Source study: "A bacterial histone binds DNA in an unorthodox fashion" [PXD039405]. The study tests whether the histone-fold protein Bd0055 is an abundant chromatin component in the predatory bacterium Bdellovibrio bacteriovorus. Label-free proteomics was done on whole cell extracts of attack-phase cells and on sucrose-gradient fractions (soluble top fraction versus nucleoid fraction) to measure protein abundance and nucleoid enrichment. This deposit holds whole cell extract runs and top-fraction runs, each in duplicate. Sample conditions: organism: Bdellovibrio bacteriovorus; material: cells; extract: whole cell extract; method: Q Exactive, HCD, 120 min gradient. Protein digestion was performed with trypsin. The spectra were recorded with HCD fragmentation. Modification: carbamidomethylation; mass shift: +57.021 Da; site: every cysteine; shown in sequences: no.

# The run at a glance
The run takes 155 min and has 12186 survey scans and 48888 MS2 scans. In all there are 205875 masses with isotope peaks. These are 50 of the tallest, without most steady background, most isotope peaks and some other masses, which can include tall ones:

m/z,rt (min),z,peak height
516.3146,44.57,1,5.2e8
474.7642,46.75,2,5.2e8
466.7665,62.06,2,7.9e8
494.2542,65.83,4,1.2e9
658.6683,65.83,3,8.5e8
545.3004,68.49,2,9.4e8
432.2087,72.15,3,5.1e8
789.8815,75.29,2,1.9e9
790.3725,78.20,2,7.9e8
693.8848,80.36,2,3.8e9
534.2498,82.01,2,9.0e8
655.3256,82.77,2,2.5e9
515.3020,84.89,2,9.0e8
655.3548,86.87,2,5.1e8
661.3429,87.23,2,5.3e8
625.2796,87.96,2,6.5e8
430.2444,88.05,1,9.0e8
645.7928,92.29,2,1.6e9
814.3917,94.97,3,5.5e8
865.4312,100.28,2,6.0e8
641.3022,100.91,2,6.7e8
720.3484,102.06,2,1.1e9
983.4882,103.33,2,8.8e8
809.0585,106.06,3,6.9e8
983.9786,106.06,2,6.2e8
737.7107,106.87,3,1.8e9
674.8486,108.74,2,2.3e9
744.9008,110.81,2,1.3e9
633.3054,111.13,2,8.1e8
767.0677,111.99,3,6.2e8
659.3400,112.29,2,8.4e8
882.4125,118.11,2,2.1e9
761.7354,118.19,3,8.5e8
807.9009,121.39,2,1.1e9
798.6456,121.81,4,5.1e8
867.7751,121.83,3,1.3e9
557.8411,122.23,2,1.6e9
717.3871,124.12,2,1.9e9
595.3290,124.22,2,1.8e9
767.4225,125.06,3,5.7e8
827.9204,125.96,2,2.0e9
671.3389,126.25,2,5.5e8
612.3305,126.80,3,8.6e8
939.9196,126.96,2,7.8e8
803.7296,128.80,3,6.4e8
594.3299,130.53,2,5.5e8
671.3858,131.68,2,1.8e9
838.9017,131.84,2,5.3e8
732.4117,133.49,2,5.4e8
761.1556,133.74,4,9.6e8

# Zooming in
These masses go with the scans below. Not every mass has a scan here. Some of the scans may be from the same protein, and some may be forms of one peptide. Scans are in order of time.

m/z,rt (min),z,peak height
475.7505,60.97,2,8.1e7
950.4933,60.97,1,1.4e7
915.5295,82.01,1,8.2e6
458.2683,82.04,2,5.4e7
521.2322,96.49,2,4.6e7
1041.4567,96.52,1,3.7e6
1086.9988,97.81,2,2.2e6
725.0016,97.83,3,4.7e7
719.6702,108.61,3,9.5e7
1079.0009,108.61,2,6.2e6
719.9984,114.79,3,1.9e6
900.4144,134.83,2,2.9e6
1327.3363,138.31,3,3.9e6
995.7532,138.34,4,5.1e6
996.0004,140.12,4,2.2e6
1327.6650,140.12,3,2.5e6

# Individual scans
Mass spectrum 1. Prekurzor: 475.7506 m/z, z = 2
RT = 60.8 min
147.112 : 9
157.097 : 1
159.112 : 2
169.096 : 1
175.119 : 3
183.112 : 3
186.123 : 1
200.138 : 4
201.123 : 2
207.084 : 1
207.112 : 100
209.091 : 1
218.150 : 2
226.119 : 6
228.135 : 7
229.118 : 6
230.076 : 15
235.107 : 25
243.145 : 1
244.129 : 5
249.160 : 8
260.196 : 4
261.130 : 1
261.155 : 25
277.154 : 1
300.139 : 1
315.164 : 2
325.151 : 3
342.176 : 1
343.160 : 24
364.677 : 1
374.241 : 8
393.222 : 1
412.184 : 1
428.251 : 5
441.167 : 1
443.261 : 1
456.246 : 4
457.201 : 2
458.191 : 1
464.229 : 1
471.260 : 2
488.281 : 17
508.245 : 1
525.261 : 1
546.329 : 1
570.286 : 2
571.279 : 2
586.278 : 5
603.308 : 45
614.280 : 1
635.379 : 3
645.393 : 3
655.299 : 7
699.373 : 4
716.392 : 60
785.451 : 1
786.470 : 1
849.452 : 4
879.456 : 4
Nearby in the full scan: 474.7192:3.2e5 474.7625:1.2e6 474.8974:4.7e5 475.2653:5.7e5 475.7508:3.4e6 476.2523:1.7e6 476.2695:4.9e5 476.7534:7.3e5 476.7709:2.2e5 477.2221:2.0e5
Call: AYIDNLNK, very likely, 90%; else AYLDNLNK, long shot, 10%
I/L variants: identical fragment masses.
Protein: Superoxide dismutase (sodB, Q6MHD3)
Interpreted peaks for the first candidate: {"y1": 147.112, "internal NL-CO": 200.138, "internal ID-CO": 201.123, "a2": 207.112, "internal NL": 228.135, "internal ID": 229.118, "internal DN": 230.076, "b2": 235.107, "y2-H2O": 243.145, "y2-NH3": 244.129, "internal YI-CO": 249.160, "y2": 261.155, "internal YI": 277.154, "internal NLN": 342.176, "internal IDN": 343.160, "y3": 374.241, "internal IDNL": 456.246, "internal DNLN": 457.201, "y4-NH3": 471.260, "y4": 488.281, "y5-NH3": 586.278, "y5": 603.308, "y6": 716.392, "y7": 879.456}

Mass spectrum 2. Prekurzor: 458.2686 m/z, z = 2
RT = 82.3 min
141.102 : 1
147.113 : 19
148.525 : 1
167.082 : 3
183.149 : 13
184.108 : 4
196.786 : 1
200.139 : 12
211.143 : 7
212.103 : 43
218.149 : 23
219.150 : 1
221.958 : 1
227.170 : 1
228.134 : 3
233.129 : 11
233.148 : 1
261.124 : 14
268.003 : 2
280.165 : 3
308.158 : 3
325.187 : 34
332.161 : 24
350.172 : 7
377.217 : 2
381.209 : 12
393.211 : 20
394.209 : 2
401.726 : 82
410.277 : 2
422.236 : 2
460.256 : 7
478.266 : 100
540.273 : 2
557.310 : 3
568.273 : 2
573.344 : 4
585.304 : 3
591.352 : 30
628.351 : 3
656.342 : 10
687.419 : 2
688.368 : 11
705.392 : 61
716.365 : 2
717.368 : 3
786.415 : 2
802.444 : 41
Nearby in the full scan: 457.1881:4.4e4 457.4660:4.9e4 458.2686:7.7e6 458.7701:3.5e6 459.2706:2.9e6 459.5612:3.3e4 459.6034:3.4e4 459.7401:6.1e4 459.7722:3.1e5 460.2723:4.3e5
Call: LPNLPYAK, near certain, 99%
Protein: Superoxide dismutase (sodB, Q6MHD3)
Interpreted peaks: {"y1": 147.113, "a2": 183.149, "internal PN-CO": 184.108, "y2-H2O": 200.139, "b2": 211.143, "internal PN": 212.103, "y2": 218.149, "internal NL": 228.134, "internal PY-CO": 233.129, "internal PY": 261.124, "b3-NH3": 308.158, "b3": 325.187, "internal PYA": 332.161, "y3": 381.209, "y7-NH3²⁺": 393.211, "y7²⁺": 401.726, "internal PNLP": 422.236, "y4-H2O": 460.256, "y4": 478.266, "internal PNLPY": 585.304, "y5": 591.352, "internal PNLPYA": 656.342, "y6-NH3": 688.368, "y6": 705.392, "y7": 802.444}

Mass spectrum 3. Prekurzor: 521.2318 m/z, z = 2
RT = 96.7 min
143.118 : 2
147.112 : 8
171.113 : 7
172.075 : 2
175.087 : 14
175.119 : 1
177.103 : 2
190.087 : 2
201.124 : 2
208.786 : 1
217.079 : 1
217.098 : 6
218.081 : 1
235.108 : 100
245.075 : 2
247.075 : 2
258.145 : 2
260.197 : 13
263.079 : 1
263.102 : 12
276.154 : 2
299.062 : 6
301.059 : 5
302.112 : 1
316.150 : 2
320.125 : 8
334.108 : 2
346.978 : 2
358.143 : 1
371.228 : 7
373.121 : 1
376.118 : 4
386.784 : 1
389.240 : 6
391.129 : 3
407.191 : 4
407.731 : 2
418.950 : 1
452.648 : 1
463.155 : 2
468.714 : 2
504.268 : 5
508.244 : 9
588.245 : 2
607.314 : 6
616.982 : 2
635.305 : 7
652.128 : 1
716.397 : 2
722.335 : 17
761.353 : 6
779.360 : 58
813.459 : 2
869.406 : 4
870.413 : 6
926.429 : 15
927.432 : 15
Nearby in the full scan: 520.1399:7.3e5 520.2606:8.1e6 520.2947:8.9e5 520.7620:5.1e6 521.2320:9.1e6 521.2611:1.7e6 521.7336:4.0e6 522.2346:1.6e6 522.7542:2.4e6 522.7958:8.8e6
Call: DFGSMDELK, near certain, 99%
Protein: Superoxide dismutase (sodB, Q6MHD3)
Interpreted peaks: {"y1": 147.112, "a2": 235.108, "internal DE": 245.075, "internal MD": 247.075, "y2": 260.197, "b2": 263.102, "b3-H2O": 302.112, "b3": 320.125, "internal SMD": 334.108, "y3-H2O": 371.228, "internal MDE": 376.118, "y3": 389.240, "internal GSMD": 391.129, "y4": 504.268, "y5": 635.305, "y6": 722.335, "y7-H2O": 761.353, "y7": 779.360, "y8": 926.429, "y8 M+1": 927.432}

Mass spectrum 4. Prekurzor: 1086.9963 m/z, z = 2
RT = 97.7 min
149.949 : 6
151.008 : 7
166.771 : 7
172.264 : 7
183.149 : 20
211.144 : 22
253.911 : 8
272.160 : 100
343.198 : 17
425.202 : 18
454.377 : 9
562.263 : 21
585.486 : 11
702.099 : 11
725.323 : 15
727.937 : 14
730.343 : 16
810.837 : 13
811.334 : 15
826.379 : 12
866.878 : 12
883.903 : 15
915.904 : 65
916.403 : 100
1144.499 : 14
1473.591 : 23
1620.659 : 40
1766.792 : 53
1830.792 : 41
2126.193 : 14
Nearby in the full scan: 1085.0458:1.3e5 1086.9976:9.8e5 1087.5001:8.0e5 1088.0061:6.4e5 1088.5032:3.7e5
Call: TGIAPLFNEEQM[+15.9949]TYHYDK, very likely, 90%
Protein: Superoxide dismutase (sodB, Q6MHD3)
Interpreted peaks: {"internal PL-CO": 183.149, "internal PL": 211.144, "b3": 272.160, "b4": 343.198, "y3": 425.202, "y4": 562.263, "y5": 725.323, "internal PLFNEE": 730.343, "y12²⁺": 810.837, "y12²⁺ M+1": 811.334, "y6": 826.379, "y14-CH4SO²⁺": 883.903, "y14²⁺": 915.904, "y14²⁺ M+1": 916.403, "y11": 1473.591, "y12": 1620.659, "y14-CH4SO": 1766.792, "y14": 1830.792}

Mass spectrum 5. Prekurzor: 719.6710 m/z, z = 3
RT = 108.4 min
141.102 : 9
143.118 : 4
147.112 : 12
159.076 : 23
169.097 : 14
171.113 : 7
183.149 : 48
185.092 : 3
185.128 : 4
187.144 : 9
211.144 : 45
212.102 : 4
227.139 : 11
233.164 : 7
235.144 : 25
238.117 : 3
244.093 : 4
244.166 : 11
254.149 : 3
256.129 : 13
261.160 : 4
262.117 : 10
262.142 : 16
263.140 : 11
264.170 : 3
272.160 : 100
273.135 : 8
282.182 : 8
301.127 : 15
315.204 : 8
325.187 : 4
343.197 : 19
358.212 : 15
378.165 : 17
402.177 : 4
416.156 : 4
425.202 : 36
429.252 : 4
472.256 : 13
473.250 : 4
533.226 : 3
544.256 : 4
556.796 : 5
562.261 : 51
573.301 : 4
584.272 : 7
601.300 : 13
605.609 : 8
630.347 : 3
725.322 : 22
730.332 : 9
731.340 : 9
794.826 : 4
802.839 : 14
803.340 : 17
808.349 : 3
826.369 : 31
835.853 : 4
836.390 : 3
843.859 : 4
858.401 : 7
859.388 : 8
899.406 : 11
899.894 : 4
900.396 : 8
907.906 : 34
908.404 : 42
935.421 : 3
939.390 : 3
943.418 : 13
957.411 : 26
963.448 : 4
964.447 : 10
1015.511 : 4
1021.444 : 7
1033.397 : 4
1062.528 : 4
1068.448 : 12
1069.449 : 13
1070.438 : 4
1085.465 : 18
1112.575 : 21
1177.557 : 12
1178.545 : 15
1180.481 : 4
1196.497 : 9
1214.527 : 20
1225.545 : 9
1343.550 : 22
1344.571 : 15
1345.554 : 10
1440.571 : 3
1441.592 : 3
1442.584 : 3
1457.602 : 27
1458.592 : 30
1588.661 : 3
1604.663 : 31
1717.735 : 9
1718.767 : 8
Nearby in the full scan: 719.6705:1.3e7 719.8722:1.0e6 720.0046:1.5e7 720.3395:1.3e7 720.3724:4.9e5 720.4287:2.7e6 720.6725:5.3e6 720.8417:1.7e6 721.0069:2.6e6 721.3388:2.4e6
Compared with scan 4, this peptide measures about 15.99 Da lighter. The peaks in common include scan 4's b3, b4, y3, y4, y5 and y6. Shifted by that mass, divided by the ion's charge: scan 4's y11 to 1457.602, y12 to 1604.663, y12²⁺ to 802.839, y14²⁺ to 907.906.
Call: TGIAPLFNEEQMTYHYDK, near certain, 99%
Protein: Superoxide dismutase (sodB, Q6MHD3)
Interpreted peaks: {"internal AP-CO": 141.102, "internal GI-CO": 143.118, "y1": 147.112, "b2": 159.076, "internal AP": 169.097, "internal GI": 171.113, "internal PL-CO": 183.149, "internal IA": 185.128, "internal PL": 211.144, "internal LF-CO": 233.164, "internal NE": 244.093, "a3": 244.166, "b3-H2O": 254.149, "internal LF": 261.160, "internal FN": 262.117, "y2": 262.142, "b3": 272.160, "internal YH-CO": 273.135, "internal IAP": 282.182, "internal YH": 301.127, "a4": 315.204, "b4-H2O": 325.187, "b4": 343.197, "internal PLF": 358.212, "internal TYH": 402.177, "internal HYD": 416.156, "y3": 425.202, "internal APLF": 429.252, "internal PLFN": 472.256, "y4-H2O": 544.256, "y4": 562.261, "internal PLFNE": 601.300, "y5": 725.322, "y12²⁺": 802.839, "y12²⁺ M+1": 803.340, "y6-H2O": 808.349, "y6": 826.369, "b15-NH3²⁺": 858.401, "y13²⁺": 859.388, "y14-NH3²⁺": 899.406, "y14²⁺": 907.906, "y14²⁺ M+1": 908.404, "y7-H2O": 939.390, "y15²⁺": 943.418, "y7": 957.411, "y8-NH3": 1068.448, "y8-NH3 M+1": 1069.449, "y8": 1085.465, "y9-H2O": 1196.497, "y9": 1214.527, "y10": 1343.550, "y11-NH3": 1440.571, "y11": 1457.602, "y12": 1604.663, "y13": 1717.735}

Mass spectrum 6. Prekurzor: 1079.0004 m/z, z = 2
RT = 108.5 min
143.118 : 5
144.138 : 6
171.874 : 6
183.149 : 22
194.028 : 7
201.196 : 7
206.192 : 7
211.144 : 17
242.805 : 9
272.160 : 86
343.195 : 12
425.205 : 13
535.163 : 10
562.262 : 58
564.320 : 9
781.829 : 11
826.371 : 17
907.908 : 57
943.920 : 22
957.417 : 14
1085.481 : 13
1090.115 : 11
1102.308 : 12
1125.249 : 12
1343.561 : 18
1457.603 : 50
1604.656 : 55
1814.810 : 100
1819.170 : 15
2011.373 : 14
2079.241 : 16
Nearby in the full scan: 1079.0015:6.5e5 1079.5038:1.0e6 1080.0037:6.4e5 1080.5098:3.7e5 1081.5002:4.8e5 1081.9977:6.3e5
Same neutral mass as scan 5, in a different charge state and at about the same time. Recurring here: that scan's y4, y6, y7, y8, y10, y11, y12 and y14²⁺.
Call: TGIAPLFNEEQMTYHYDK, near certain, 99%
Protein: Superoxide dismutase (sodB, Q6MHD3)
Interpreted peaks: {"internal PL-CO": 183.149, "internal PL": 211.144, "b3": 272.160, "b4": 343.195, "y3": 425.205, "y4": 562.262, "y6": 826.371, "y14²⁺": 907.908, "y7": 957.417, "y8": 1085.481, "y10": 1343.561, "y11": 1457.603, "y12": 1604.656, "y14": 1814.810}

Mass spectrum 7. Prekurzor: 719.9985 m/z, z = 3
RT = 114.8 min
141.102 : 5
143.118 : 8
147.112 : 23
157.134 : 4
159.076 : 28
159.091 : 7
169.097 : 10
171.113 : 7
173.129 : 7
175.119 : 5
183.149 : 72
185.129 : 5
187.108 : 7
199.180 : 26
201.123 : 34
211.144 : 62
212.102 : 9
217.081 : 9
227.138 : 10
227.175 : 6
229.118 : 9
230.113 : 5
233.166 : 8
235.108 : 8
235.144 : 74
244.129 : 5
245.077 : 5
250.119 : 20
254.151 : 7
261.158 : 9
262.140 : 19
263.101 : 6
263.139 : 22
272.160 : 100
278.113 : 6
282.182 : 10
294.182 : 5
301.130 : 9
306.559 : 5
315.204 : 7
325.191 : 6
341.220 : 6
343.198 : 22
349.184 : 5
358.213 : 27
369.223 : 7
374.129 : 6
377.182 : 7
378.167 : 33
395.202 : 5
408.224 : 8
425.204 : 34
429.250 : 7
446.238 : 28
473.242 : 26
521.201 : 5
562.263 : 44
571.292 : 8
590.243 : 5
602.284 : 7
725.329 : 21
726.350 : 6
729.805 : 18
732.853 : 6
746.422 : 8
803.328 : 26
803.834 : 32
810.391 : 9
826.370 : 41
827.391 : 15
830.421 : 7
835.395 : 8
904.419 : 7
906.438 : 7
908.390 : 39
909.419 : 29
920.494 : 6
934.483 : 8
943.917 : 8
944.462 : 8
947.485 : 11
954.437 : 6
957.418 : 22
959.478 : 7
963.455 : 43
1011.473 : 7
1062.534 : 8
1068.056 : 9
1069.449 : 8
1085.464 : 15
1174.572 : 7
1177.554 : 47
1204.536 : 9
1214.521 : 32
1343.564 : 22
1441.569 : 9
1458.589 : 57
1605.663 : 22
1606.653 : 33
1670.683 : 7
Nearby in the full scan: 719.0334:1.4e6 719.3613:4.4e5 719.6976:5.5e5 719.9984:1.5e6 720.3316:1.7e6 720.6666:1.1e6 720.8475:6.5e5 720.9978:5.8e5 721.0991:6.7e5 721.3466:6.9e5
Against scan 5, the neutral mass is about 0.98 Da heavier. The peaks in common include that scan's y3, y4, y5, y6, y7, y8, y9 and y10. Moved by the same mass, divided by the ion's charge: scan 5's y11 to 1458.589, y12 to 1605.663, y12²⁺ to 803.328, y14²⁺ to 908.390, y15²⁺ to 943.917.
Call: TGIAPLFN[+0.9840]EEQMTYHYDK, near certain, 99%
Protein: Superoxide dismutase (sodB, Q6MHD3)
Interpreted peaks: {"y1": 147.112, "b2": 159.076, "y2-H2O": 244.129, "b3-H2O": 254.151, "y2": 262.140, "b3": 272.160, "internal IAP": 282.182, "a4": 315.204, "b4-H2O": 325.191, "b4": 343.198, "internal PLF": 358.213, "y3": 425.204, "internal APLF": 429.250, "internal PLFN[+0.9840]": 473.242, "y4": 562.263, "internal PLFN[+0.9840]E": 602.284, "y5": 725.329, "y11²⁺": 729.805, "y12²⁺": 803.328, "y12²⁺ M+1": 803.834, "y6": 826.370, "y14²⁺": 908.390, "y15²⁺": 943.917, "b9": 944.462, "y7": 957.418, "y8": 1085.464, "y9": 1214.521, "y10": 1343.564, "y11-NH3": 1441.569, "y11": 1458.589, "y12": 1605.663, "y12 M+1": 1606.653}

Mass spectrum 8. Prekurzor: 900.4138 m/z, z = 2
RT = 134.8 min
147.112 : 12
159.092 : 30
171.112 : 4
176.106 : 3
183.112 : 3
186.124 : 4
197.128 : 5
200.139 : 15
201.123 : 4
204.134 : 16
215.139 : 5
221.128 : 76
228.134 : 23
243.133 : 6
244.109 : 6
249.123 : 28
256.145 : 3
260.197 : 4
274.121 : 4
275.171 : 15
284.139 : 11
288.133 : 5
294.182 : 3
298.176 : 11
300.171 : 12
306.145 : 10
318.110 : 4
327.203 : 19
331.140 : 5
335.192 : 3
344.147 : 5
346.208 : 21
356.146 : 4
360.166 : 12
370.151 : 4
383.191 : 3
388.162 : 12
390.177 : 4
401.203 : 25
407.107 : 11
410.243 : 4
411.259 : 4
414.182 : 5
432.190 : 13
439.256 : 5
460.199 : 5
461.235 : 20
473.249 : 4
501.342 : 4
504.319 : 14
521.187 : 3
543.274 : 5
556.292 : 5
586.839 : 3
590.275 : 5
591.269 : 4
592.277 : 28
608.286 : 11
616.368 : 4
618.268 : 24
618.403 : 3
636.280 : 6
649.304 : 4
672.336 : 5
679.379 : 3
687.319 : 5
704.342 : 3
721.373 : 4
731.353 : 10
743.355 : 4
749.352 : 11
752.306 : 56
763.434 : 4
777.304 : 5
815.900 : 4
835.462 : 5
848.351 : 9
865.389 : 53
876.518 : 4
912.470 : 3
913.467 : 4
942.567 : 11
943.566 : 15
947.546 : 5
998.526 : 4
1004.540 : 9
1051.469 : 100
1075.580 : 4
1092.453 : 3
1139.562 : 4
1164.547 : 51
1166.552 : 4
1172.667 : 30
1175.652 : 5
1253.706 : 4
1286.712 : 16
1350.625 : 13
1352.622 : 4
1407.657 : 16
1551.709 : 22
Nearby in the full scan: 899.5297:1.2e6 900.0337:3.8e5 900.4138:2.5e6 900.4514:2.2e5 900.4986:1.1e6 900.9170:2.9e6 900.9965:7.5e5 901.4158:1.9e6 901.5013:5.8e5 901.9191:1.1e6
Call: TFGSGWIWLCMDAAGK, near certain, 99%
Protein: Superoxide dismutase (sodB, Q6MHD3)
Interpreted peaks: {"y1": 147.112, "imm(W)": 159.092, "y2-H2O": 186.124, "y2": 204.134, "a2": 221.128, "internal GW": 244.109, "b2": 249.123, "internal LC": 274.121, "y3": 275.171, "b3-H2O": 288.133, "internal WI": 300.171, "b3": 306.145, "internal MDA": 318.110, "internal SGW": 331.140, "y4": 346.208, "internal GSGW": 388.162, "internal CMD": 407.107, "b5-H2O": 432.190, "internal WLC": 460.199, "y5": 461.235, "internal GWIW": 543.274, "y6": 592.277, "a6": 608.286, "b6-H2O": 618.268, "b6": 636.280, "b7-H2O": 731.353, "y7": 752.306, "y8": 865.389, "y9": 1051.469, "y10": 1164.547, "y11": 1350.625, "y12": 1407.657, "y14": 1551.709}

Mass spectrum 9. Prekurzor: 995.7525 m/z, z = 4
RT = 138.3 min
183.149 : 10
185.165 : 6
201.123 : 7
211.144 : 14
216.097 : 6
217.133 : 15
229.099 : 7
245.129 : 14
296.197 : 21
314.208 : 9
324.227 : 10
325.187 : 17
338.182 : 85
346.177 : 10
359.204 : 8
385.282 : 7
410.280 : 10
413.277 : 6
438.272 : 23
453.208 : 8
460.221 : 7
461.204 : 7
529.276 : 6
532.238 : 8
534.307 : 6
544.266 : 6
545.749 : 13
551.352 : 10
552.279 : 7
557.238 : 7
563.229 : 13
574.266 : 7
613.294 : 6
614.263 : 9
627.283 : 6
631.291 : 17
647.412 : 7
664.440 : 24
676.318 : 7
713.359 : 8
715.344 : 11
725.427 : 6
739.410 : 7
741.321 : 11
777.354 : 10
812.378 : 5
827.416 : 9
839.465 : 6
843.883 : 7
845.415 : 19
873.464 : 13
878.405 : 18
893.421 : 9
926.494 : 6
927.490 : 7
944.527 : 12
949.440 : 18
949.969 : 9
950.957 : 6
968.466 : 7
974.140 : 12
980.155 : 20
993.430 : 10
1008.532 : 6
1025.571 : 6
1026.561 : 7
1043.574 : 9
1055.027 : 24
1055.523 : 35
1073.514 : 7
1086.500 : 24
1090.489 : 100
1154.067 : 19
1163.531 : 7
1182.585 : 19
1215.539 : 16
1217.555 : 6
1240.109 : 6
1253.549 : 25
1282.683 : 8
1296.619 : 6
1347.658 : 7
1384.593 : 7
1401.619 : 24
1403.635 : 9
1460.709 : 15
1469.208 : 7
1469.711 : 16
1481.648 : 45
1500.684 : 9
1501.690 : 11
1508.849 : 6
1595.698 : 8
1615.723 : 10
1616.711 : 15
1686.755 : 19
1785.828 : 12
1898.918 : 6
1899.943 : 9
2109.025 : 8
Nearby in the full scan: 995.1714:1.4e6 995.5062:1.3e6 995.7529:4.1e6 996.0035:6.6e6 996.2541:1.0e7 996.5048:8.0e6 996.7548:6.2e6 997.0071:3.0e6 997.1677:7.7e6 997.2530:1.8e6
Call: LSLVSTSNAAVPFTNNGPTPLLVADVWEHAYYVDYR, near certain, 99%
Protein: Superoxide dismutase (sodB, Q6MHD3)
Interpreted peaks: {"b2": 201.123, "b3-H2O": 296.197, "b3": 314.208, "internal PLL": 324.227, "y2": 338.182, "internal PFT": 346.177, "a4": 385.282, "b4": 413.277, "y3": 453.208, "internal PFTN": 460.221, "y4": 552.279, "internal PFTNN": 574.266, "y5": 715.344, "y13²⁺": 843.883, "b9": 873.464, "y6": 878.405, "y14²⁺": 893.421, "b10-H2O": 926.494, "b10-NH3": 927.490, "y7": 949.440, "y15²⁺": 949.969, "b11-H2O": 1025.571, "b11-NH3": 1026.561, "b11": 1043.574, "y17²⁺": 1055.027, "y17²⁺ M+1": 1055.523, "y8": 1086.500, "y19²⁺": 1154.067, "y20²⁺": 1182.585, "y9": 1215.539, "y22²⁺": 1296.619, "y10-NH3": 1384.593, "y10": 1401.619, "y25-NH3²⁺": 1460.709, "y25²⁺": 1469.208, "y25²⁺ M+1": 1469.711, "y11": 1500.684, "y11 M+1": 1501.690, "y12": 1615.723, "y13": 1686.755, "y14": 1785.828, "y15": 1898.918, "y17": 2109.025}

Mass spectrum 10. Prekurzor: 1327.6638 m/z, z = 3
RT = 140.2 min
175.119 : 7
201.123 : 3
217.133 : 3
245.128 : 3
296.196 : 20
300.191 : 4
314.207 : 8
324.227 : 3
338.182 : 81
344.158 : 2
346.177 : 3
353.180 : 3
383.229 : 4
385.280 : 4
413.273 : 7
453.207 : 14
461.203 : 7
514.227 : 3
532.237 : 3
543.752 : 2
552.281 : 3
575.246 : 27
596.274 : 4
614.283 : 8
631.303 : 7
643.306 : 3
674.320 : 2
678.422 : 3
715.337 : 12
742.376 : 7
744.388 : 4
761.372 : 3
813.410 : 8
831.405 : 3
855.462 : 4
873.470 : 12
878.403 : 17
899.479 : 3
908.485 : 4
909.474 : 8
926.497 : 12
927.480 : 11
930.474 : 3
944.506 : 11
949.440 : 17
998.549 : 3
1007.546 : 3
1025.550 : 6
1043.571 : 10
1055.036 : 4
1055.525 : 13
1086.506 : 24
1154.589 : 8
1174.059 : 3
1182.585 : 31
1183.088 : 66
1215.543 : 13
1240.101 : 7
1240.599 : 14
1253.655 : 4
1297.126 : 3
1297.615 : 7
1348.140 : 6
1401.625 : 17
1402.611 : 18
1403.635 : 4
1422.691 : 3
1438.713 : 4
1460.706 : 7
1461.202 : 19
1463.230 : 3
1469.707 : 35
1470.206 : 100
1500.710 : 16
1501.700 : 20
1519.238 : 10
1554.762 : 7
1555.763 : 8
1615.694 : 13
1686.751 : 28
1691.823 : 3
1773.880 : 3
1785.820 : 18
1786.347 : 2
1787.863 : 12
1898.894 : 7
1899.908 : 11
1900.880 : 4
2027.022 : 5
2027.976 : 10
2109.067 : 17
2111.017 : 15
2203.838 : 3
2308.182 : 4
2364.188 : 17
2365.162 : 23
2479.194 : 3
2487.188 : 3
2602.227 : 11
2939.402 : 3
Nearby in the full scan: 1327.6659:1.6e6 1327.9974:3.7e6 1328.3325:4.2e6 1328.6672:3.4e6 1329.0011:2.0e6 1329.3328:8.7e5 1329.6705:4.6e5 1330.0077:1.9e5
Relative to scan 9, this peptide measures about 0.99 Da heavier. Shared peaks include scan 9's y9, y10, y13, y14, y15, y17, y17²⁺ and y20²⁺. Shifted by that mass, divided by the ion's charge: scan 9's y22²⁺ to 1297.126, y25²⁺ to 1469.707.
Call: LSLVSTSNAAVPFTNN[+0.9840]GPTPLLVADVWEHAYYVDYR, very likely, 95%
Protein: Superoxide dismutase (sodB, Q6MHD3)
Interpreted peaks: {"y1": 175.119, "b2": 201.123, "internal PF-CO": 217.133, "internal PF": 245.128, "b3-H2O": 296.196, "internal SLV": 300.191, "b3": 314.207, "internal PLL": 324.227, "y2": 338.182, "internal SNAA": 344.158, "internal PFT": 346.177, "internal GPTP": 353.180, "a4": 385.280, "b4": 413.273, "y3": 453.207, "y8²⁺": 543.752, "y4": 552.281, "internal PFTNN[+0.9840]": 575.246, "y5": 715.337, "b9-H2O": 855.462, "b9": 873.470, "y6": 878.403, "b10-H2O": 926.497, "b10-NH3": 927.480, "b10": 944.506, "y7": 949.440, "b11-H2O": 1025.550, "b11": 1043.571, "y17²⁺": 1055.036, "y8": 1086.506, "y20-NH3²⁺": 1174.059, "y20²⁺": 1182.585, "y20²⁺ M+1": 1183.088, "y9": 1215.543, "y21²⁺": 1240.101, "y21²⁺ M+1": 1240.599, "y22²⁺": 1297.126, "y10": 1401.625, "y25-H2O²⁺": 1460.706, "y25-NH3²⁺": 1461.202, "y25²⁺": 1469.707, "y25²⁺ M+1": 1470.206, "y26²⁺": 1519.238, "y27²⁺": 1554.762, "y13": 1686.751, "y14": 1785.820, "y15": 1898.894, "y15 M+1": 1899.908, "y17": 2109.067, "y20": 2364.188, "y21": 2479.194}

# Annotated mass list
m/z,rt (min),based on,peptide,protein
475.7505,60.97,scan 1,AYIDNLNK,sodB
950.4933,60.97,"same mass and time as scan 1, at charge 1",AYIDNLNK,sodB
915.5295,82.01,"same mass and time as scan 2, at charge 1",LPNLPYAK,sodB
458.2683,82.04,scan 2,LPNLPYAK,sodB
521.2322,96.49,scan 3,DFGSMDELK,sodB
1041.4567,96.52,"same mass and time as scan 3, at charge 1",DFGSMDELK,sodB
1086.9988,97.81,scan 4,TGIAPLFNEEQM[+15.9949]TYHYDK,sodB
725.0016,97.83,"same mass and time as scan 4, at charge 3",TGIAPLFNEEQM[+15.9949]TYHYDK,sodB
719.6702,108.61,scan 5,TGIAPLFNEEQMTYHYDK,sodB
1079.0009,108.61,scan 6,TGIAPLFNEEQMTYHYDK,sodB
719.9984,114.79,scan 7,TGIAPLFN[+0.9840]EEQMTYHYDK,sodB
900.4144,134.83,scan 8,TFGSGWIWLCMDAAGK,sodB
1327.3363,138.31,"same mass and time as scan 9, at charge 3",LSLVSTSNAAVPFTNNGPTPLLVADVWEHAYYVDYR,sodB
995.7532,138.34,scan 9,LSLVSTSNAAVPFTNNGPTPLLVADVWEHAYYVDYR,sodB
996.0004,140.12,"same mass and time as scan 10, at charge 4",LSLVSTSNAAVPFTNN[+0.9840]GPTPLLVADVWEHAYYVDYR,sodB
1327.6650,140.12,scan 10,LSLVSTSNAAVPFTNN[+0.9840]GPTPLLVADVWEHAYYVDYR,sodB

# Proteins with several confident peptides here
- Scans 1, 2, 3, 4, 5, 6, 7, 8, 9 and 10: 6 peptides of Superoxide dismutase (sodB, Q6MHD3). These scans cover residues 4-29, 33-40, 101-109 and 119-170 of its 206 residues.